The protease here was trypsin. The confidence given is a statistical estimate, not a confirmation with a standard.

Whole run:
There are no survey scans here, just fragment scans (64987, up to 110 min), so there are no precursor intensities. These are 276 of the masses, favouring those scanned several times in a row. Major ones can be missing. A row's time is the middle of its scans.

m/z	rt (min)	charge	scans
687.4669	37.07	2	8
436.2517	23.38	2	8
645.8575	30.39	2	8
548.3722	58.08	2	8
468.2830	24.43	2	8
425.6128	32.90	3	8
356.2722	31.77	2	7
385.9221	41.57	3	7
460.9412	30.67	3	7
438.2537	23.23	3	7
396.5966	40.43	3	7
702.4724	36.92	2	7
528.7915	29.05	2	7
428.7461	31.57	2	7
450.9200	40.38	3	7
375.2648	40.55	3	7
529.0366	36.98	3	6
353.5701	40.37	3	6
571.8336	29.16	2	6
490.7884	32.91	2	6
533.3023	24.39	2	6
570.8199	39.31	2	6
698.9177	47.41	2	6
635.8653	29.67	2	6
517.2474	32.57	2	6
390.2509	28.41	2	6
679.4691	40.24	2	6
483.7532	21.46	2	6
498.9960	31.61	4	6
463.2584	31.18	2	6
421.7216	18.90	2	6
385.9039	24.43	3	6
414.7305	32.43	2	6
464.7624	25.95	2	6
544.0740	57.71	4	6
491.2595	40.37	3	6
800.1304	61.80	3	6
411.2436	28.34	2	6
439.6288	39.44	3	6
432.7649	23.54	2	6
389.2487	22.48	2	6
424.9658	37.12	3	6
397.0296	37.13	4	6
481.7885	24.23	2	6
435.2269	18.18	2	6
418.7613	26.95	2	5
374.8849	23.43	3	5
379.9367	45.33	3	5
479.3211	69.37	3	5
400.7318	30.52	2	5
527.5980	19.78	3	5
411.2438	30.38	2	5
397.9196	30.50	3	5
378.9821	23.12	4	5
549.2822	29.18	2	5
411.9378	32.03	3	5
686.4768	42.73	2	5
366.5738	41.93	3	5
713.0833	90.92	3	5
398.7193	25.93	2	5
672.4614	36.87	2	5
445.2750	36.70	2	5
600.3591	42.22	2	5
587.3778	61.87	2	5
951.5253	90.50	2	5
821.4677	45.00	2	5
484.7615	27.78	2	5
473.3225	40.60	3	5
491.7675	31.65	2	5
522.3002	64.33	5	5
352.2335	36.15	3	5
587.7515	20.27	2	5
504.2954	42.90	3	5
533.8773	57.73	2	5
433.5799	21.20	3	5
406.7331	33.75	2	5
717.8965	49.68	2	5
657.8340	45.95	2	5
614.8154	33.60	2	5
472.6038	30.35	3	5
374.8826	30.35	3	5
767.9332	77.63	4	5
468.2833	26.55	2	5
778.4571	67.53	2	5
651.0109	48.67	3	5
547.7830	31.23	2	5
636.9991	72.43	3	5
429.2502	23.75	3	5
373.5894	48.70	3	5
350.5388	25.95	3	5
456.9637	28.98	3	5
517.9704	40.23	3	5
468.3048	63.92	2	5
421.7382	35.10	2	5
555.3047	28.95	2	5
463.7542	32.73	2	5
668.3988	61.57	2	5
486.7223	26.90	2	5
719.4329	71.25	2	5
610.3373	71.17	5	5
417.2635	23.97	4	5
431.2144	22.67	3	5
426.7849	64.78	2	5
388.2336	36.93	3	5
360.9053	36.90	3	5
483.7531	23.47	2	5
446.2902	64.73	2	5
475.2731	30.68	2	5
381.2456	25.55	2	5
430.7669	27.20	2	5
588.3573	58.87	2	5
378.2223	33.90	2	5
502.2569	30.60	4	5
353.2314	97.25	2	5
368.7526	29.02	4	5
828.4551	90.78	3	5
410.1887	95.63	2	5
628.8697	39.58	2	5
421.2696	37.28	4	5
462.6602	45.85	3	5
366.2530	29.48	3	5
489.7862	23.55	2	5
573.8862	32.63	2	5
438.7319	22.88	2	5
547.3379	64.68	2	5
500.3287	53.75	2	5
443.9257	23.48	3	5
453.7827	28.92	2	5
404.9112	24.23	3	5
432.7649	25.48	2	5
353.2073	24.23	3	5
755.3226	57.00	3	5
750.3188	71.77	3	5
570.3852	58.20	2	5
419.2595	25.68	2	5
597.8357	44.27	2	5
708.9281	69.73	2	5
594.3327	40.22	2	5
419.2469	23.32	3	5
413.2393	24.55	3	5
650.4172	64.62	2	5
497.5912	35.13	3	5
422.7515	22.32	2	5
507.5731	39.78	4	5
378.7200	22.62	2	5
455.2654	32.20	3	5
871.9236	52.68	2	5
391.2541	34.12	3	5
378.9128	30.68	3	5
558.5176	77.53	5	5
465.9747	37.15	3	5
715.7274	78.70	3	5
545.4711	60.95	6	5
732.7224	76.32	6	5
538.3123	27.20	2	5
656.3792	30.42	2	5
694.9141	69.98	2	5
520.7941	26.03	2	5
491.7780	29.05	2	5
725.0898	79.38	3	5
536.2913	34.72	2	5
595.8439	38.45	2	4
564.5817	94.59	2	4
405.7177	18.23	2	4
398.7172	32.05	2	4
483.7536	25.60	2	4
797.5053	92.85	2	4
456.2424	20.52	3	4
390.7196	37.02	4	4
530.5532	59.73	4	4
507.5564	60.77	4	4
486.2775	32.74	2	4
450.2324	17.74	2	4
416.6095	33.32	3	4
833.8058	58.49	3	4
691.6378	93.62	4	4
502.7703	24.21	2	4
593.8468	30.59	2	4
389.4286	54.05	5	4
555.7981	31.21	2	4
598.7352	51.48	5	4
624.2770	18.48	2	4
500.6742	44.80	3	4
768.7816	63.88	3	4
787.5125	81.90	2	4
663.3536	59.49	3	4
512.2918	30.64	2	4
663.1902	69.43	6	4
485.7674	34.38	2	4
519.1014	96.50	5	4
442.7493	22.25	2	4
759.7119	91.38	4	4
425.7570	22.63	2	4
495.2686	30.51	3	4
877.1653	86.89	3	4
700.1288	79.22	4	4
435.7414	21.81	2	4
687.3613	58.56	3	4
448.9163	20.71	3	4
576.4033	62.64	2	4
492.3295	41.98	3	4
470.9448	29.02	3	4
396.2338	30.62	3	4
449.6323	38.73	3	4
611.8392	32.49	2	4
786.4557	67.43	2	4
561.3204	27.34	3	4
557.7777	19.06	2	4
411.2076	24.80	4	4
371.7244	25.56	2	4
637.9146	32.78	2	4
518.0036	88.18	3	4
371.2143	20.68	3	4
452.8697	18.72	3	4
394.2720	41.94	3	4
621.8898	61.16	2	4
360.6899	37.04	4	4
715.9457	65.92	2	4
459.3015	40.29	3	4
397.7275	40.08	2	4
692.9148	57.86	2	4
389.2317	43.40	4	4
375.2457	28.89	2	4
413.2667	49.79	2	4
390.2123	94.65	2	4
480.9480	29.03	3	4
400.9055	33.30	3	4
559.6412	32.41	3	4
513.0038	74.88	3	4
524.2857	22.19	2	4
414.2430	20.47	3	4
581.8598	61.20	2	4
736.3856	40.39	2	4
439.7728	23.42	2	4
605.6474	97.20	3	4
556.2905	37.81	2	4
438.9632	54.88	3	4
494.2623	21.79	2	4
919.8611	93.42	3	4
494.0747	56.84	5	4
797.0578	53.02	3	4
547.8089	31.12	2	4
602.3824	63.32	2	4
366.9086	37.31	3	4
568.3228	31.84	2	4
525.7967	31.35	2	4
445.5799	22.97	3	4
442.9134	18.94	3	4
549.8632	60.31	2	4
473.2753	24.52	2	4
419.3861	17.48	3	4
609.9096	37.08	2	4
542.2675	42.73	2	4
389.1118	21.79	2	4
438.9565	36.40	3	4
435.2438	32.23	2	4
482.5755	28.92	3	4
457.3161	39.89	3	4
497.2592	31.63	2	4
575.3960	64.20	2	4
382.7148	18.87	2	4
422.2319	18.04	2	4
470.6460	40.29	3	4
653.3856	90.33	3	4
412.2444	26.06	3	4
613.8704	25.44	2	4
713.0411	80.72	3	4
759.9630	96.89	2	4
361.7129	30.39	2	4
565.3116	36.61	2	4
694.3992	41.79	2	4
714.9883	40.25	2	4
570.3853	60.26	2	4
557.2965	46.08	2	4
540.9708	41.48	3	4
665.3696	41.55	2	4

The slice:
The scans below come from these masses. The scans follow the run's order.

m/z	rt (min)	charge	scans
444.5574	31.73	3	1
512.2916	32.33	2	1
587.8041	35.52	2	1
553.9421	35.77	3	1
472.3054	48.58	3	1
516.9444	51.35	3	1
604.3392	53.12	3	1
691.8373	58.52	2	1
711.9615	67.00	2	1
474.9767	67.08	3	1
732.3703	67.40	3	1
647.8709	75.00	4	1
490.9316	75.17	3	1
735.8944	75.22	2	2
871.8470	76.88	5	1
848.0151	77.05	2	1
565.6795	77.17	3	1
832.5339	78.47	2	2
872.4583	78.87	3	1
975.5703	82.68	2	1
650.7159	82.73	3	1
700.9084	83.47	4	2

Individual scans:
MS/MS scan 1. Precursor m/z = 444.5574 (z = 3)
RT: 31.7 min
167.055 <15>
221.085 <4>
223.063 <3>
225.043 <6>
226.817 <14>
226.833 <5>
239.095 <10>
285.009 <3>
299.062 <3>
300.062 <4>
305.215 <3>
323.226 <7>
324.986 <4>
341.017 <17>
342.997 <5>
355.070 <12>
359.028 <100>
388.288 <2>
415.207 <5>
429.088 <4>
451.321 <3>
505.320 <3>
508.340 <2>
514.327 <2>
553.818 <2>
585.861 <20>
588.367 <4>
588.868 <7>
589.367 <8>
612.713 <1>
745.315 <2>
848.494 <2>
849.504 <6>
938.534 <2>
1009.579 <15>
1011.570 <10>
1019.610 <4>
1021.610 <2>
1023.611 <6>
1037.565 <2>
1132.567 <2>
Identified fragments: -
Proposed peptide: no confident match

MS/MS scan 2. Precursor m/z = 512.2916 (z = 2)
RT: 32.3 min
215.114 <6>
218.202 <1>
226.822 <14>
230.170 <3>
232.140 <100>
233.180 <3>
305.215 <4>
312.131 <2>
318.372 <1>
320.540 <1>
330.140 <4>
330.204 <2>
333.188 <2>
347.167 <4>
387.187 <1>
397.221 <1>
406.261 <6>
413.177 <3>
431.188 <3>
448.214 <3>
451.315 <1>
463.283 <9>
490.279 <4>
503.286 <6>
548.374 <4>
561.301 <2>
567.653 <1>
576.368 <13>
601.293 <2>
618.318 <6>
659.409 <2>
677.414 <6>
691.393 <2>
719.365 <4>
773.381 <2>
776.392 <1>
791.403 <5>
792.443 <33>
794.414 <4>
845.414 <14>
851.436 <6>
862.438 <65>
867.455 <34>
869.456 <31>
Identified fragments:
ion	m/z
y2	232.140
y3	347.167
y4	448.214
y5	561.301
y6	618.318
b1	406.261
b2	463.283
b3	576.368
b4	677.414
b5	792.443
y2-NH3	215.114
y3-NH3	330.140
y4-NH3	431.188
y6-NH3	601.293
b4-H2O	659.409
a3	548.374
p-H2O++	503.286
internal GITD	387.187
cleaved tag	305.215
Proposed peptide: (tmtpro)-TGITDGR
Assignment confidence: 99%
Other candidates: n/a

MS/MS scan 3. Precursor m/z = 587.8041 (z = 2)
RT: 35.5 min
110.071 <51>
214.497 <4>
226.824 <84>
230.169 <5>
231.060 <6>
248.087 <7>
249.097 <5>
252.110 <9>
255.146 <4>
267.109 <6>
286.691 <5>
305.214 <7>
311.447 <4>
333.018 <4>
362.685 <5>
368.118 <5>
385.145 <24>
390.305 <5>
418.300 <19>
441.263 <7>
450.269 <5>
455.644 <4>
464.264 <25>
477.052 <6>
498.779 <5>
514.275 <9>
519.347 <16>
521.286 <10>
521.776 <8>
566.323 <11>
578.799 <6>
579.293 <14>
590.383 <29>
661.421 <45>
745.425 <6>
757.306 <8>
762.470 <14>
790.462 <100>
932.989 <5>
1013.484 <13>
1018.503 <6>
Identified fragments:
ion	m/z
y2	248.087
y3	385.145
y7	757.306
b1	418.300
b2	519.347
b3	590.383
b4	661.421
b5	790.462
b6++	464.264
b7++	521.286
y2-NH3	231.060
y3-NH3	368.118
a1	390.305
a5	762.470
p-H2O++	578.799
p-NH3++	579.293
internal EH-H2O	249.097
internal HN	252.110
internal EH	267.109
immonium H	110.071
cleaved tag	305.214
Proposed peptide: (tmtpro)-ITAAEHND
Assignment confidence: 99%
Other candidates: n/a

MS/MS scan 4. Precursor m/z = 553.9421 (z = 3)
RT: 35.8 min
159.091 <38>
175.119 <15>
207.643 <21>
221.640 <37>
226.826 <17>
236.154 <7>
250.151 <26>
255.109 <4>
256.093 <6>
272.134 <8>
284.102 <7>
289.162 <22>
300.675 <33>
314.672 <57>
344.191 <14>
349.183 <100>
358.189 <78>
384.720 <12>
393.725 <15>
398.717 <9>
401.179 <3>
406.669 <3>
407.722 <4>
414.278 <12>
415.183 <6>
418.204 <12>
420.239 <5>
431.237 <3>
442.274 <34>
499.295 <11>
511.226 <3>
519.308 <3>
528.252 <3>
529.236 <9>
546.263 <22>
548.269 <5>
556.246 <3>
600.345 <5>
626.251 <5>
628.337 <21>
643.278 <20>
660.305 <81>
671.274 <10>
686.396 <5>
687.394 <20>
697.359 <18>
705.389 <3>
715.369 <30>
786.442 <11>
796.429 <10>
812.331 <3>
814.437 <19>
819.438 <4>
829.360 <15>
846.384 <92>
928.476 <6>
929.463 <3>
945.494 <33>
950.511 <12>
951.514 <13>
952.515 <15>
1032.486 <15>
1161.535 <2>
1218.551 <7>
Identified fragments:
ion	m/z
y1	175.119
y2	289.162
y3	418.204
y4	546.263
y5	660.305
y6	846.384
y8	1032.486
y9	1161.535
y10	1218.551
b1	442.274
b1++	221.640
b2	499.295
b2++	250.151
b3	628.337
b3++	314.672
b4	715.369
b4++	358.189
b5	814.437
b5++	407.722
y2-NH3	272.134
y3-NH3	401.179
y4-H2O	528.252
y4-NH3	529.236
y5-NH3	643.278
y6-NH3	829.360
y6-NH3++	415.183
b4-H2O	697.359
b4-H2O++	349.183
b5-H2O	796.429
b5-H2O++	398.717
a1	414.278
a3	600.345
a5	786.442
p-NH3+++	548.269
immonium W	159.091
Proposed peptide: (tmtpro)-HGESVWNQENR
Assignment confidence: 99%
Other candidates: n/a

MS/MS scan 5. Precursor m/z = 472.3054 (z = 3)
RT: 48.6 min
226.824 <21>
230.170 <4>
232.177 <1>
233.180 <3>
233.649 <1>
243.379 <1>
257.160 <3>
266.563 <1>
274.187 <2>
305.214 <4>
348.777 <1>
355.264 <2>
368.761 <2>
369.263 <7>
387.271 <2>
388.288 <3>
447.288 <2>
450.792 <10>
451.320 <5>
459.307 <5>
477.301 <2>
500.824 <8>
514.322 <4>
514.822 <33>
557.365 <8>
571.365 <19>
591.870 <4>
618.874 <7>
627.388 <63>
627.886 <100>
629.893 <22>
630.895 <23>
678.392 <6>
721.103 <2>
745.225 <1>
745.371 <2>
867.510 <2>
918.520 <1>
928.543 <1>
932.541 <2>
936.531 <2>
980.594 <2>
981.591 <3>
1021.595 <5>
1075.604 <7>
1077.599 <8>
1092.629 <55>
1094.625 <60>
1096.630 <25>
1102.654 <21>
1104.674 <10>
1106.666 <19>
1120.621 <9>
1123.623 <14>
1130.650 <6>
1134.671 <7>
Identified fragments: -
Proposed peptide: unassigned

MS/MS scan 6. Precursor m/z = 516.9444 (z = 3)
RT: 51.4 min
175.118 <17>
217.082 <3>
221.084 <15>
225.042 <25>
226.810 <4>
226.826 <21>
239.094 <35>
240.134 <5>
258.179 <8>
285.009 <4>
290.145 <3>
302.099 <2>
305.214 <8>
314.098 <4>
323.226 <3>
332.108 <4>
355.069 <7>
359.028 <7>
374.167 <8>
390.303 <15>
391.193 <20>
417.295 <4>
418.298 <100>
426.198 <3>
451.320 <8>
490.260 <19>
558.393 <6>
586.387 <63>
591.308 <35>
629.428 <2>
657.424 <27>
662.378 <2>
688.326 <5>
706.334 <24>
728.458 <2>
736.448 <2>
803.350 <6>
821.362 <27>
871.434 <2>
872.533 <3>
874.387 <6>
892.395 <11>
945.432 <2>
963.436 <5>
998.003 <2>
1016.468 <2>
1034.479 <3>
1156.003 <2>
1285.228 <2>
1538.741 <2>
Identified fragments:
ion	m/z
y1	175.118
y2	290.145
y3	391.193
y4	490.260
y5	591.308
y6	706.334
y7	821.362
y8	892.395
y9	963.436
y10	1034.479
b1	418.298
b3	586.387
b4	657.424
b5	728.458
y3-NH3	374.167
y6-H2O	688.326
y7-H2O	803.350
y8-H2O	874.387
y9-H2O	945.432
y10-H2O	1016.468
a1	390.303
a3	558.393
a4	629.428
internal DT	217.082
internal PAA	240.134
internal ADD	302.099
internal DDT-H2O	314.098
internal DDT	332.108
internal PAAAD	426.198
cleaved tag	305.214
Proposed peptide: (tmtpro)-IPAAADDTVTDR
Assignment confidence: 99%
Other candidates: n/a

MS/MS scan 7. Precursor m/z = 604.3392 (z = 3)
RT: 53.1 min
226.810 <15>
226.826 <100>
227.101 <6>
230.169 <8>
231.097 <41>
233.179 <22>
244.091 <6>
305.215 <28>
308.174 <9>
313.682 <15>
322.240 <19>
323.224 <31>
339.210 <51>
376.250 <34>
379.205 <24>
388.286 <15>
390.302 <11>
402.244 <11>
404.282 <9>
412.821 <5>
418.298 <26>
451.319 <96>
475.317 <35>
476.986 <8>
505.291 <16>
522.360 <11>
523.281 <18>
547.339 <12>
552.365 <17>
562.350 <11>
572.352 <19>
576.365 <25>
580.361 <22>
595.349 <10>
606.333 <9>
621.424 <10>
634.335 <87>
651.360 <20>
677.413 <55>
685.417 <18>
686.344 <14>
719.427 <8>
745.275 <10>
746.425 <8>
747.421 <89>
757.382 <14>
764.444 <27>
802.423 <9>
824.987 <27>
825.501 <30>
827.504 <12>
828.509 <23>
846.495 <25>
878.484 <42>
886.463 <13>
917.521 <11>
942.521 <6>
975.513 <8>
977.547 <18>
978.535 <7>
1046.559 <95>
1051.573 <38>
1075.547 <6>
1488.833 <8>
Identified fragments: -
Proposed peptide: not identified

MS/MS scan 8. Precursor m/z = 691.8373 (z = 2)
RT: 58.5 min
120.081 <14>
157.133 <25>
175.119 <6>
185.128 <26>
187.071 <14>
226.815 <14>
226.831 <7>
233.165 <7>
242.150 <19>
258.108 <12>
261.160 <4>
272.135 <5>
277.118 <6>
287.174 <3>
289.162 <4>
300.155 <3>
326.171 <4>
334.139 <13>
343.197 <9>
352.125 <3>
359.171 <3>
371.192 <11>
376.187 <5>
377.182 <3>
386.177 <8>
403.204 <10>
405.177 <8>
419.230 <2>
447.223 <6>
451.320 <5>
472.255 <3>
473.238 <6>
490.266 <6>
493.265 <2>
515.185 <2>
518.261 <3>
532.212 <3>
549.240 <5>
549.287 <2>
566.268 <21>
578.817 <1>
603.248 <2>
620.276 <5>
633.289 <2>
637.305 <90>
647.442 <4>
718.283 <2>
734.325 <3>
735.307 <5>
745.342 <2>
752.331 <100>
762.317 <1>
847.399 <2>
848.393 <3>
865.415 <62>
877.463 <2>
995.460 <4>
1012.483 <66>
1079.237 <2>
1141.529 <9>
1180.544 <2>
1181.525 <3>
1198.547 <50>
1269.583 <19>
Identified fragments:
ion	m/z
y1	175.119
y2	289.162
y3	403.204
y4	566.268
y5	637.305
y6	752.331
y7	865.415
y8	1012.483
y9	1141.529
y10	1198.547
y11	1269.583
b2	185.128
b3	242.150
b4	371.192
b5	518.261
y2-NH3	272.135
y3-NH3	386.177
y4-NH3	549.240
y5-NH3	620.276
y6-H2O	734.325
y6-NH3	735.307
y7-H2O	847.399
y7-NH3	848.393
y8-NH3	995.460
y10-H2O	1180.544
y10-NH3	1181.525
a2	157.133
a4	343.197
a5	490.266
internal GE	187.071
internal FL-CO	233.165
internal AGE	258.108
internal FL	261.160
internal EF	277.118
internal LDA	300.155
internal GEF	334.139
internal FLD	376.187
internal AGEF	405.177
internal GEFL	447.223
immonium F	120.081
Proposed peptide: LAGEFLDAYNNR
Assignment confidence: 99%
Other candidates: n/a

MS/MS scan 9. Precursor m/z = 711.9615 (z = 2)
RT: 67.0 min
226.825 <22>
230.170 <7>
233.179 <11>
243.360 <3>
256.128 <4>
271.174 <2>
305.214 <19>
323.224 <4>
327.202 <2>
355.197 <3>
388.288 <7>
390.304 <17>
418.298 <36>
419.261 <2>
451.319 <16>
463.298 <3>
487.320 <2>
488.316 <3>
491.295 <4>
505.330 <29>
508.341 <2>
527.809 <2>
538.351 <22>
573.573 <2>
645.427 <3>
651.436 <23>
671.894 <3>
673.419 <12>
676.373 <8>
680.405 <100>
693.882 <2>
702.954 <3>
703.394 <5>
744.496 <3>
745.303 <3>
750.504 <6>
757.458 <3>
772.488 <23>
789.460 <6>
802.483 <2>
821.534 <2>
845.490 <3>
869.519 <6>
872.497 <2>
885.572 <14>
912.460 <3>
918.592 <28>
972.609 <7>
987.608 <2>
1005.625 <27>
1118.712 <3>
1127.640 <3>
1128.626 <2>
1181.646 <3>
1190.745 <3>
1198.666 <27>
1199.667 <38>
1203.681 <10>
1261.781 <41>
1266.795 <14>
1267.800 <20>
Identified fragments:
ion	m/z
y1	451.319
y2	538.351
y3	651.436
y4	750.504
y5	821.534
y6	918.592
y7	1005.625
b1	418.298
b2	505.330
b4	673.419
b5	772.488
b6	885.572
b7	972.609
y7-H2O	987.608
b2-H2O	487.320
a1	390.304
a4	645.427
a5	744.496
p-H2O++	702.954
internal SPA	256.128
internal SPAV	355.197
cleaved tag	305.214
Proposed peptide: (tmtpro)-ISPAVLSK(tmtpro)
Assignment confidence: 99%
Other candidates: n/a

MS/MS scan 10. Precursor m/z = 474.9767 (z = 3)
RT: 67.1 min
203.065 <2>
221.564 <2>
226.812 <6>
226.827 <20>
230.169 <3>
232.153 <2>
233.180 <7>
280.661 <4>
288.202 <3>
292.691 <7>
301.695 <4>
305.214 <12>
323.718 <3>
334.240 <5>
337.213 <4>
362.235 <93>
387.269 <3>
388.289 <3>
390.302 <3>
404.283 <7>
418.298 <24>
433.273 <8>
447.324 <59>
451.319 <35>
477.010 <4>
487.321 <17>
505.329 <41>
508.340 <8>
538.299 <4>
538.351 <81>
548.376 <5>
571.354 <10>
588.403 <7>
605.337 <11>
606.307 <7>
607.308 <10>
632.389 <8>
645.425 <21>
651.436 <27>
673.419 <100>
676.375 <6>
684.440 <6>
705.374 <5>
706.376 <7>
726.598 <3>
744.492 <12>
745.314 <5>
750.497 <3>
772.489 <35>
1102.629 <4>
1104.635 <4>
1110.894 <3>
Same neutral mass as scan 9, at another charge and at about the same time. Recurring here: scan 9's b1, b2, b4, b5, y1, y2, y3 and y4.
Identified fragments:
ion	m/z
y1	451.319
y2	538.351
y3	651.436
y4	750.497
b1	418.298
b2	505.329
b4	673.419
b5	772.489
b2-H2O	487.321
a1	390.302
a4	645.425
a5	744.492
cleaved tag	305.214
Proposed peptide: (tmtpro)-ISPAVLSK(tmtpro)
Assignment confidence: 99%
Other candidates: n/a

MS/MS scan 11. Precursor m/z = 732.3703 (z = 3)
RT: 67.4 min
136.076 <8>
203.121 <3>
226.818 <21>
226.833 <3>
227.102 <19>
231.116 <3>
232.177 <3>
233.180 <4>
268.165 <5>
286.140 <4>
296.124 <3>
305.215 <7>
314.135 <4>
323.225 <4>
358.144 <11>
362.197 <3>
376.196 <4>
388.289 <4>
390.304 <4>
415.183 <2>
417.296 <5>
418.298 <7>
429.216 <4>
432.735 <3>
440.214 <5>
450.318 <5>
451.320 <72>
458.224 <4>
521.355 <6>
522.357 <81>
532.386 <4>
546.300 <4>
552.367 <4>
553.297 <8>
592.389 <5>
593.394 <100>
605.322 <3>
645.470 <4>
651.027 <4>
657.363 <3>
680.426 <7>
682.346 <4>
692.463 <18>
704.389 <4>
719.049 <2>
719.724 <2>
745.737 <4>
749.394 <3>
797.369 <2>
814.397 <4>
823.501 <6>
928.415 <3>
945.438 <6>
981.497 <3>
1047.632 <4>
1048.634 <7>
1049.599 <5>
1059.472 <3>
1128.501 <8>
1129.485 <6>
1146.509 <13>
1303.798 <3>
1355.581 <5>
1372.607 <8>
Identified fragments:
ion	m/z
y1	451.320
y2	522.357
y3	593.394
y4	692.463
y5	823.501
y7	1049.599
b5	458.224
b8	814.397
b9	945.438
b10	1059.472
b11	1146.509
b13	1372.607
b3-H2O	268.165
b5-H2O	440.214
b6-H2O	553.297
b7-H2O	682.346
b8-NH3	797.369
b9-NH3	928.415
b11-H2O	1128.501
b11-NH3	1129.485
b13-NH3	1355.581
internal MV-CO	203.121
internal PE	227.102
internal MV	231.116
internal IDG	286.140
internal SPE-H2O	296.124
internal SPE	314.135
internal PEM	358.144
internal DGLE	415.183
cleaved tag	305.215
Proposed peptide: ATIDGLENMNSPEMVAAK(tmtpro)
Assignment confidence: 99%
Other candidates: n/a

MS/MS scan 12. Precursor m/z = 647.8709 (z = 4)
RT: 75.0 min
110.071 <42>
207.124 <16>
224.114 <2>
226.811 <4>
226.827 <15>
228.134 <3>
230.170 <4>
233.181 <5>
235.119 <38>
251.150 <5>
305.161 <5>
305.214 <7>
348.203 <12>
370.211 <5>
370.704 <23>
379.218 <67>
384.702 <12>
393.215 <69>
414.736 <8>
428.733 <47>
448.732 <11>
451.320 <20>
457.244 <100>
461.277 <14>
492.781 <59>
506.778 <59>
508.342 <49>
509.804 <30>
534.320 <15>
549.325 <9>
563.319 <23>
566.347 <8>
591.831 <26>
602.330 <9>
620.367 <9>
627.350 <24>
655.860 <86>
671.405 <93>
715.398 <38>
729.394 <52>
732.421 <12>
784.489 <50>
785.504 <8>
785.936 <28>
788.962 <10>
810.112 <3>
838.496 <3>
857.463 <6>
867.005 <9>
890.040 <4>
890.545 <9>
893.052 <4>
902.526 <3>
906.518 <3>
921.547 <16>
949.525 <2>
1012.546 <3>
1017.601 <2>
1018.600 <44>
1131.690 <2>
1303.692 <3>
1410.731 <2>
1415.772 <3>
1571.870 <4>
Identified fragments:
ion	m/z
y1	451.320
y2	508.342
y3	671.405
y4	784.489
y5	921.547
y5++	461.277
y6	1018.600
y6++	509.804
y7	1131.690
y7++	566.347
y11++	732.421
y12++	788.962
y13++	838.496
y14++	867.005
y15++	902.526
b2	534.320
b4++	393.215
b5++	428.733
b6++	457.244
b7	1012.546
b7++	506.778
b8++	563.319
b9++	591.831
b10++	627.350
b11++	655.860
b12++	729.394
b13++	785.936
b15+++	602.330
b4-NH3++	384.702
b6-NH3++	448.732
a3	620.367
internal PH-CO	207.124
internal AGV	228.134
internal PH	235.119
internal HL	251.150
internal LPH	348.203
immonium H	110.071
cleaved tag	305.214
Proposed peptide: (tmtpro)-TQNHAGVIGAGFLPHLYGK(tmtpro)
Assignment confidence: 99%
Other candidates: n/a

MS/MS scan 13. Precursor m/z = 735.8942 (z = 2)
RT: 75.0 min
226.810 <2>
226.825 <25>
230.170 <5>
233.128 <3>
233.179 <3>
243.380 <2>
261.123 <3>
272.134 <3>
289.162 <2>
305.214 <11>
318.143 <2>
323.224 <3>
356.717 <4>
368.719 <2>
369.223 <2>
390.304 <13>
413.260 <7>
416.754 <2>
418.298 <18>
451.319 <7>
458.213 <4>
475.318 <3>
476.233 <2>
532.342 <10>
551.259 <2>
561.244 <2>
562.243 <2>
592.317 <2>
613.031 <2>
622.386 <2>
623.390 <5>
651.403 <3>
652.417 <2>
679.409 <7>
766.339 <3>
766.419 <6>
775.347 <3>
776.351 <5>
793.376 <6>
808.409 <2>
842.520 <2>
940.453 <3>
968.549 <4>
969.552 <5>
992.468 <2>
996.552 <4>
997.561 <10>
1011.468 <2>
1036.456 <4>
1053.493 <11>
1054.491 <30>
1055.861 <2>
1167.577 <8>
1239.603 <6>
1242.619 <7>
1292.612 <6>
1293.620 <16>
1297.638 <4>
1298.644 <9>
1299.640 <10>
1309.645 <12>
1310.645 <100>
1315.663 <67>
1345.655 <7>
Identified fragments:
ion	m/z
y2	289.162
y9	1053.493
b1	418.298
b2	475.318
b3	532.342
b4	679.409
b7	996.552
y2-NH3	272.134
y3-NH3	458.213
y6-NH3	775.347
y9-NH3	1036.456
a1	390.304
a7	968.549
cleaved tag	305.214
Proposed peptide: (tmtpro)-IGGFGPYWNR
Assignment confidence: 99%
Other candidates: n/a

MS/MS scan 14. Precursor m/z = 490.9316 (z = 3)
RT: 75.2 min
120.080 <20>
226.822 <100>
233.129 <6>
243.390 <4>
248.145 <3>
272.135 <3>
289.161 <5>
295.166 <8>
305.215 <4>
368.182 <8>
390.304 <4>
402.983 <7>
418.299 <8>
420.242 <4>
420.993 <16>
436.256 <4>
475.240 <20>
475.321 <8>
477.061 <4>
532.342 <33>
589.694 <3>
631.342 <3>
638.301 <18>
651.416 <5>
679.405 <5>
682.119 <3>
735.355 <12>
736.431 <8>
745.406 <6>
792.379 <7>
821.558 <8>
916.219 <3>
Same neutral mass as scan 13, in a different charge state and at about the same time. Recurring here: scan 13's b1, b2, b3, b4 and y2.
Identified fragments:
ion	m/z
y2	289.161
y3	475.240
y4	638.301
y5	735.355
y5++	368.182
y6	792.379
b1	418.299
b2	475.321
b3	532.342
b4	679.405
b5	736.431
y2-NH3	272.135
a1	390.304
a4	651.416
immonium F	120.080
cleaved tag	305.215
Proposed peptide: (tmtpro)-IGGFGPYWNR
Assignment confidence: 99%
Other candidates: n/a

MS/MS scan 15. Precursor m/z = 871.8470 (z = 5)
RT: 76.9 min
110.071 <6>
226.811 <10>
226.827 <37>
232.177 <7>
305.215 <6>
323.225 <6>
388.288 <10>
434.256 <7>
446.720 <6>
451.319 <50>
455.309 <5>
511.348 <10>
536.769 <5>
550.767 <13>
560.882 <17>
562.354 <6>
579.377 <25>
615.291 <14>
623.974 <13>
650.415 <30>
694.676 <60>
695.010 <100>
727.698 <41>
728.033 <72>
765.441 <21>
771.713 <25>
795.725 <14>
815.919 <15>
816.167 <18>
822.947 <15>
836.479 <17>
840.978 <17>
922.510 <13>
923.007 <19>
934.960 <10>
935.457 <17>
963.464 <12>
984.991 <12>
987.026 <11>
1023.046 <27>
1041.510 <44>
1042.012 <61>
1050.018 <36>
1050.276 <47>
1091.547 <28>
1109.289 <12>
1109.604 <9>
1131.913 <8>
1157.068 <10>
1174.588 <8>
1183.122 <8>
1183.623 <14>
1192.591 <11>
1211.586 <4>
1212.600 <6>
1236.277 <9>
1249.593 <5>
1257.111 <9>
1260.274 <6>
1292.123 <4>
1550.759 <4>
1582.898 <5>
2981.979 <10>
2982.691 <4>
Identified fragments:
ion	m/z
y1	451.319
y2	579.377
y3	650.415
y4	765.441
y5	836.479
y8	1211.586
y11++	922.510
y12++	987.026
b1	434.256
b6	963.464
b7++	550.767
b8++	615.291
b14++	934.960
b16++	1041.510
b16+++	694.676
b17+++	727.698
y2-NH3	562.354
immonium H	110.071
cleaved tag	305.215
b16+++ M+1	695.010
b17+++ M+1	728.033
y11++ M+1	923.007
b14++ M+1	935.457
b16++ M+1	1042.012
Proposed peptide: (tmtpro)-ENSQEAHEAIRPSDVNVMAESLK(tmtpro)DMEADAQK(tmtpro)
Assignment confidence: 99%
Other candidates: n/a

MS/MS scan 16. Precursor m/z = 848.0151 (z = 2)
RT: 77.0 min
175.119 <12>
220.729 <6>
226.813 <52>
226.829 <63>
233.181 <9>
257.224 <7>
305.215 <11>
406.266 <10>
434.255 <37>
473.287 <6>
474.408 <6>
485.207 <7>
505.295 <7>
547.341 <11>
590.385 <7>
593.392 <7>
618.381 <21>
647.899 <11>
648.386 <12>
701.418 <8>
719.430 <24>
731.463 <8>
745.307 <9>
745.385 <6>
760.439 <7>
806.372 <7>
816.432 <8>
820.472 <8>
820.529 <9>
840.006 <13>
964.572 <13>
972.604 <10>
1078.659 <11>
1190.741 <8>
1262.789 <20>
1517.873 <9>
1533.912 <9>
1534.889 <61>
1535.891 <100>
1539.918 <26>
Identified fragments:
ion	m/z
y1	175.119
y4	473.287
y9	964.572
y11	1190.741
b1	434.255
b2	505.295
b3	618.381
b4	731.463
b7	972.604
a1	406.266
a3	590.385
cleaved tag	305.215
Proposed peptide: (tmtpro)-EALIGLAHIAVQR
Assignment confidence: 99%
Other candidates: n/a

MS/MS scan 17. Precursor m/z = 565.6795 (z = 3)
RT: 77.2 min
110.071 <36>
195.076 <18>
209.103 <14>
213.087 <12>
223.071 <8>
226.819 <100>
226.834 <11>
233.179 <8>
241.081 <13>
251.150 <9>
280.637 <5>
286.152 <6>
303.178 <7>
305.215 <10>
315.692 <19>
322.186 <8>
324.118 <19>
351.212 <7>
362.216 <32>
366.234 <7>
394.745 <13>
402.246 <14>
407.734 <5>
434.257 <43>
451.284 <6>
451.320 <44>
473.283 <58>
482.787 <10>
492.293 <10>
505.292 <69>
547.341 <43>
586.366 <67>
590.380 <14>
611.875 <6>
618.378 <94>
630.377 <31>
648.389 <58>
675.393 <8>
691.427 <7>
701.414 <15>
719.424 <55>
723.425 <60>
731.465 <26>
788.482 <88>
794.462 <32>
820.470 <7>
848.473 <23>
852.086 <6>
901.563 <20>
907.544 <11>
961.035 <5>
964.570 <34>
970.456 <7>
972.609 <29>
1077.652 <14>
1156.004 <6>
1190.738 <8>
The same neutral mass as scan 16, in a different charge state and at about the same time. Recurring here: that scan's b1, b2, b3, b4, b7, y4, y9 and y11.
Identified fragments:
ion	m/z
y2	303.178
y3	402.246
y4	473.283
y5	586.366
y6	723.425
y6++	362.216
y7	794.462
y8	907.544
y9	964.570
y9++	482.787
y10	1077.652
y11	1190.738
b1	434.257
b2	505.292
b3	618.378
b4	731.465
b5	788.482
b6	901.563
b7	972.609
b9++	611.875
y2-NH3	286.152
a3	590.380
internal AH	209.103
internal HI	251.150
internal LAH	322.186
immonium H	110.071
cleaved tag	305.215
Proposed peptide: (tmtpro)-EALIGLAHIAVQR
Assignment confidence: 99%
Other candidates: n/a

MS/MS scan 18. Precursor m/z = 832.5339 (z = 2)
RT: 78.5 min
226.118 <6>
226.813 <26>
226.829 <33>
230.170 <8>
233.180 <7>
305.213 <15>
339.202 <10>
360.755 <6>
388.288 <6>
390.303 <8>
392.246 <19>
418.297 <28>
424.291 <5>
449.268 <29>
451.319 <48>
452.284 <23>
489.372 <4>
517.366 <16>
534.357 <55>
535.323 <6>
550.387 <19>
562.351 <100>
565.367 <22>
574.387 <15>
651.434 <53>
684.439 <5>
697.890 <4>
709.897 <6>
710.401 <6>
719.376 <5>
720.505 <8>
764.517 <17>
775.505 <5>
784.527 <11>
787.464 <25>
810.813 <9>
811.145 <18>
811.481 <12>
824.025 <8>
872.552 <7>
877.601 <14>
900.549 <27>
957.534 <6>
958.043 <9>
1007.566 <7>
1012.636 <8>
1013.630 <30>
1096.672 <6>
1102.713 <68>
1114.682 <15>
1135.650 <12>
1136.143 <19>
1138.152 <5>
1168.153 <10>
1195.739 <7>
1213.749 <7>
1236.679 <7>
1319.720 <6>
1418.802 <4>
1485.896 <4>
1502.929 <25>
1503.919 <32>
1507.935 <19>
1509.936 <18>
Identified fragments:
ion	m/z
y1	451.319
y2	550.387
y3	651.434
y4	764.517
y5	877.601
y7	1102.713
b1	392.246
b2	449.268
b3	562.351
b5	787.464
b6	900.549
b7	1013.630
b8	1114.682
b9	1213.749
b8-H2O	1096.672
b9-H2O	1195.739
a3	534.357
a6	872.552
p-NH3++	824.025
internal PQ	226.118
internal LPQ	339.202
internal LPQL	452.284
cleaved tag	305.213
Proposed peptide: (tmtpro)-SGLPQLITVK(tmtpro)
Assignment confidence: 99%
Other candidates: n/a
Another precursor seems to contribute: (tmtpro)-LVGPLIDVM(ox)GSAGEDLK(tmtpro)R [z=3] - b2 517.366, b3 574.387, y3 720.505, b5 784.527, b7 1012.636, y9 1236.679

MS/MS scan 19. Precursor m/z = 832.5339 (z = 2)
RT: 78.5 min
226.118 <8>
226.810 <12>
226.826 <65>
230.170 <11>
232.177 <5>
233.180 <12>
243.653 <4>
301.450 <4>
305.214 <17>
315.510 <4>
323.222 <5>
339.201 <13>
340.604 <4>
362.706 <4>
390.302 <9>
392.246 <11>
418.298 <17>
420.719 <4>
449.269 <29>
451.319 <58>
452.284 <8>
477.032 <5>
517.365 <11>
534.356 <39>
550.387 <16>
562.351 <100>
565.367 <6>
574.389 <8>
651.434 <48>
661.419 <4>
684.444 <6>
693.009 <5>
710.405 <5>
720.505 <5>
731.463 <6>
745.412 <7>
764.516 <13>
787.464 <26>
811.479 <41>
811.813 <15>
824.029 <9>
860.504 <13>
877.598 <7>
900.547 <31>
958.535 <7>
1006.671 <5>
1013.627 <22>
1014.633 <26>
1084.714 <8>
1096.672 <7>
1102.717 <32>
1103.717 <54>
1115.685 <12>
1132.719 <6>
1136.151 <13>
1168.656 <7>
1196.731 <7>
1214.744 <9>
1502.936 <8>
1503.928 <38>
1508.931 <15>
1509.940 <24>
Same precursor as scan 18 and at about the same time. Recurring here: scan 18's b6, b7, y1, y2, y3, y4, y5 and y7.
Identified fragments:
ion	m/z
y1	451.319
y2	550.387
y3	651.434
y4	764.516
y5	877.598
y7	1102.717
b1	392.246
b2	449.269
b3	562.351
b5	787.464
b6	900.547
b7	1013.627
y7-H2O	1084.714
b8-H2O	1096.672
b9-NH3	1196.731
a3	534.356
p-NH3++	824.029
internal PQ	226.118
internal LPQ	339.201
internal LPQL	452.284
cleaved tag	305.214
b7 M+1	1014.633
Proposed peptide: (tmtpro)-SGLPQLITVK(tmtpro)
Assignment confidence: 99%
Other candidates: n/a

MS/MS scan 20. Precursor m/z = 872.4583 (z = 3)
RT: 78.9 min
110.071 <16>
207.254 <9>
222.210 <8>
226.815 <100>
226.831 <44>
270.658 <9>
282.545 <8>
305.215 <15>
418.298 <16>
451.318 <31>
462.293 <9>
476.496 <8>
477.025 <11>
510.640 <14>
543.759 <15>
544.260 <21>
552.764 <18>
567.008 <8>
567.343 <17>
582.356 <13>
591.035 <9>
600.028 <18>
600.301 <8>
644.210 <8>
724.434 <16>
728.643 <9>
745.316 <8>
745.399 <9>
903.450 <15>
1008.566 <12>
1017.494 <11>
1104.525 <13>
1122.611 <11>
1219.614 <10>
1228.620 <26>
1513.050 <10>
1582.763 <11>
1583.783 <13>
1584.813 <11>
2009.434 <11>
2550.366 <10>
Identified fragments:
ion	m/z
y1	451.318
y2	582.356
y4	724.434
y6	1008.566
y7	1122.611
b5	903.450
b6	1017.494
b7	1104.525
a2	462.293
immonium H	110.071
cleaved tag	305.215
Proposed peptide: (tmtpro)-NAYSYNSLLYNHFAAMK(tmtpro)
Assignment confidence: 99%
Other candidates: n/a

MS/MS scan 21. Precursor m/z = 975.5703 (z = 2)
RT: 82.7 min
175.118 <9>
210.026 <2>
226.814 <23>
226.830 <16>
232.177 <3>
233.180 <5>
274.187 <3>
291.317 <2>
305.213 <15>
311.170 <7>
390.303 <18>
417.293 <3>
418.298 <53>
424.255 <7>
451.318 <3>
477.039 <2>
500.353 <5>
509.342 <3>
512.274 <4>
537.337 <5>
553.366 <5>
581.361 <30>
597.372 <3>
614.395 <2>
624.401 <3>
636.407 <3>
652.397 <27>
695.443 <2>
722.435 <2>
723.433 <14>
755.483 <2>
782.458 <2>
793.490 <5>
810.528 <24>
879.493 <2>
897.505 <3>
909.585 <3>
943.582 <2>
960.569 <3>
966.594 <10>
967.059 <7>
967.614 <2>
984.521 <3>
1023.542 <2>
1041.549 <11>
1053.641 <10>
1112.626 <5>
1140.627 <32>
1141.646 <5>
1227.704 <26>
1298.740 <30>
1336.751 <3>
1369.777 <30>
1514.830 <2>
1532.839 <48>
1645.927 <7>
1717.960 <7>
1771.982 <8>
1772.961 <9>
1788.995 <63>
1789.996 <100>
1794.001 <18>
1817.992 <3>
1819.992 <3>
Identified fragments:
ion	m/z
y1	175.118
y2	274.187
y4	500.353
y5	614.395
y7	810.528
y8	909.585
y9	966.594
y10	1053.641
y12	1227.704
y13	1298.740
y14	1369.777
y15	1532.839
b1	418.298
b2	581.361
b3	652.397
b4	723.433
b6	897.505
b7	984.521
b8	1041.549
b9	1140.627
b11	1336.751
y5-NH3	597.372
y7-NH3	793.490
y15-H2O	1514.830
b6-H2O	879.493
b8-H2O	1023.542
a1	390.303
a2	553.366
a3	624.401
a4	695.443
a9	1112.626
p-NH3++	967.059
internal PVN	311.170
internal PVNL	424.255
internal PVNLL	537.337
internal PVNLLV	636.407
cleaved tag	305.213
Proposed peptide: (tmtpro)-LYAASSSGVPVNLLVR
Assignment confidence: 99%
Other candidates: n/a

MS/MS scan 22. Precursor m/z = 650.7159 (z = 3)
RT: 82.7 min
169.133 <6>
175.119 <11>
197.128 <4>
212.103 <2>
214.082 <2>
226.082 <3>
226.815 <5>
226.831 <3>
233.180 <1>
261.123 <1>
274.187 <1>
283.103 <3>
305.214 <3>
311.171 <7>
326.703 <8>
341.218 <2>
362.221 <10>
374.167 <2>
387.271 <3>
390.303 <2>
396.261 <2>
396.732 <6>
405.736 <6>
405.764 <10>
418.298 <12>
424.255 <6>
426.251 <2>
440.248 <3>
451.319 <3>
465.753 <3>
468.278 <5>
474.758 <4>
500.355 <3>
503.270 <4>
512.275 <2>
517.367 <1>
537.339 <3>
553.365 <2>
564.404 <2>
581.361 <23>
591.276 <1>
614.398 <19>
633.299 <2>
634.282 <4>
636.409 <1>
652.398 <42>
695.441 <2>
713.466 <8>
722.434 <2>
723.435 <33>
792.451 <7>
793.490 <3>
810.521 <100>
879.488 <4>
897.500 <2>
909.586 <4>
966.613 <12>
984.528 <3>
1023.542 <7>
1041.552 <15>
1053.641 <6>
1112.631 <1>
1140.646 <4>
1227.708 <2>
Same neutral mass as scan 21, in a different charge state and at about the same time. The peaks in common include scan 21's y2, y4, y5, y7, y8, y9, y10 and y12.
Identified fragments:
ion	m/z
y1	175.119
y2	274.187
y3	387.271
y4	500.355
y5	614.398
y6	713.466
y7	810.521
y7++	405.764
y8	909.586
y9	966.613
y10	1053.641
y12	1227.708
b1	418.298
b2	581.361
b3	652.398
b4	723.435
b6	897.500
b7	984.528
b8	1041.552
y7-NH3	793.490
b5-H2O	792.451
b6-H2O	879.488
b8-H2O	1023.542
a1	390.303
a2	553.365
a4	695.441
internal VP-CO	169.133
internal VP	197.128
internal PVN	311.171
internal NLL	341.218
internal PVNL	424.255
internal PVNLL	537.339
internal PVNLLV	636.409
cleaved tag	305.214
Proposed peptide: (tmtpro)-LYAASSSGVPVNLLVR
Assignment confidence: 99%
Other candidates: n/a

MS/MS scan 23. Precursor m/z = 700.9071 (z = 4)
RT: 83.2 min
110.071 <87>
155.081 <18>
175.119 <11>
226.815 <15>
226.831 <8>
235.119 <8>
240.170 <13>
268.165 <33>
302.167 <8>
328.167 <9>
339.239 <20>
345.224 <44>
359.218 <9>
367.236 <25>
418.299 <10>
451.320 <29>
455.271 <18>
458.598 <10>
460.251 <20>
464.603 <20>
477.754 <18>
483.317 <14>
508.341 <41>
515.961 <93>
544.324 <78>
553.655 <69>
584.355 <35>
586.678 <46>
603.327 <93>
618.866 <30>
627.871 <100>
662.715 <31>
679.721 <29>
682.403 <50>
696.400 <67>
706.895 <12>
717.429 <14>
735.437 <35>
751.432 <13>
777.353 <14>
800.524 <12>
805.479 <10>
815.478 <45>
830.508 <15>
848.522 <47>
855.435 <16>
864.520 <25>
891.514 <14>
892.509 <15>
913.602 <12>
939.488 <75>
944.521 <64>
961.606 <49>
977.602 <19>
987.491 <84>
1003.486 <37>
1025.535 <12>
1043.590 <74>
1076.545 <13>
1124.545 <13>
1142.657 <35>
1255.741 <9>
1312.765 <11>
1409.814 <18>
Identified fragments:
ion	m/z
y1	175.119
y5	603.327
y5++	302.167
y7	815.478
y8	944.521
y9	1043.590
y10	1142.657
y11	1255.741
y12	1312.765
y13	1409.814
b3++	483.317
b5++	584.355
b6++	627.871
b7++	696.400
b7+++	464.603
b9+++	515.961
b10+++	553.655
b11+++	586.678
b13+++	662.715
b6-H2O++	618.866
internal PG	155.081
internal HP	235.119
internal PGL	268.165
internal VPM	328.167
internal PGLV	367.236
immonium H	110.071
Proposed peptide: (tmtpro)-DK(tmtpro)LMASHPGLVVELVPMVTR
Assignment confidence: 99%
Other candidates: n/a
Another precursor seems to contribute: (tmtpro)-M(ox)VVTLIHPIAMDDGLR [z=3] - y3 345.224, y4 460.251, b4 751.432, y7 777.353, b5 864.520, b6 977.602, y9 987.491, y10 1124.545

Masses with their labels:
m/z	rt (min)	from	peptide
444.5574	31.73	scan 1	unknown
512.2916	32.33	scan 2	(tmtpro)-TGITDGR
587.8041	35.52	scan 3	(tmtpro)-ITAAEHND
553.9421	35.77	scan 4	(tmtpro)-HGESVWNQENR
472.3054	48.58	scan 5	unknown
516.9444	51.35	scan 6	(tmtpro)-IPAAADDTVTDR
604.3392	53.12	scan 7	unknown
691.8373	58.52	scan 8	LAGEFLDAYNNR
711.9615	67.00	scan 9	(tmtpro)-ISPAVLSK(tmtpro)
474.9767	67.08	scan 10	(tmtpro)-ISPAVLSK(tmtpro)
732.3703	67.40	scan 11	ATIDGLENMNSPEMVAAK(tmtpro)
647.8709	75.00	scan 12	(tmtpro)-TQNHAGVIGAGFLPHLYGK(tmtpro)
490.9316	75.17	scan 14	(tmtpro)-IGGFGPYWNR
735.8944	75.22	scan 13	(tmtpro)-IGGFGPYWNR
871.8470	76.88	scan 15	(tmtpro)-ENSQEAHEAIRPSDVNVMAESLK(tmtpro)DMEADAQK(tmtpro)
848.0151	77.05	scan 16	(tmtpro)-EALIGLAHIAVQR
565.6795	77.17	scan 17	(tmtpro)-EALIGLAHIAVQR
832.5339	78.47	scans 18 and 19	(tmtpro)-SGLPQLITVK(tmtpro)
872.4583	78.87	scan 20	(tmtpro)-NAYSYNSLLYNHFAAMK(tmtpro)
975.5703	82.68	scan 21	(tmtpro)-LYAASSSGVPVNLLVR
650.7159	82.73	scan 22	(tmtpro)-LYAASSSGVPVNLLVR
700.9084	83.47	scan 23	(tmtpro)-DK(tmtpro)LMASHPGLVVELVPMVTR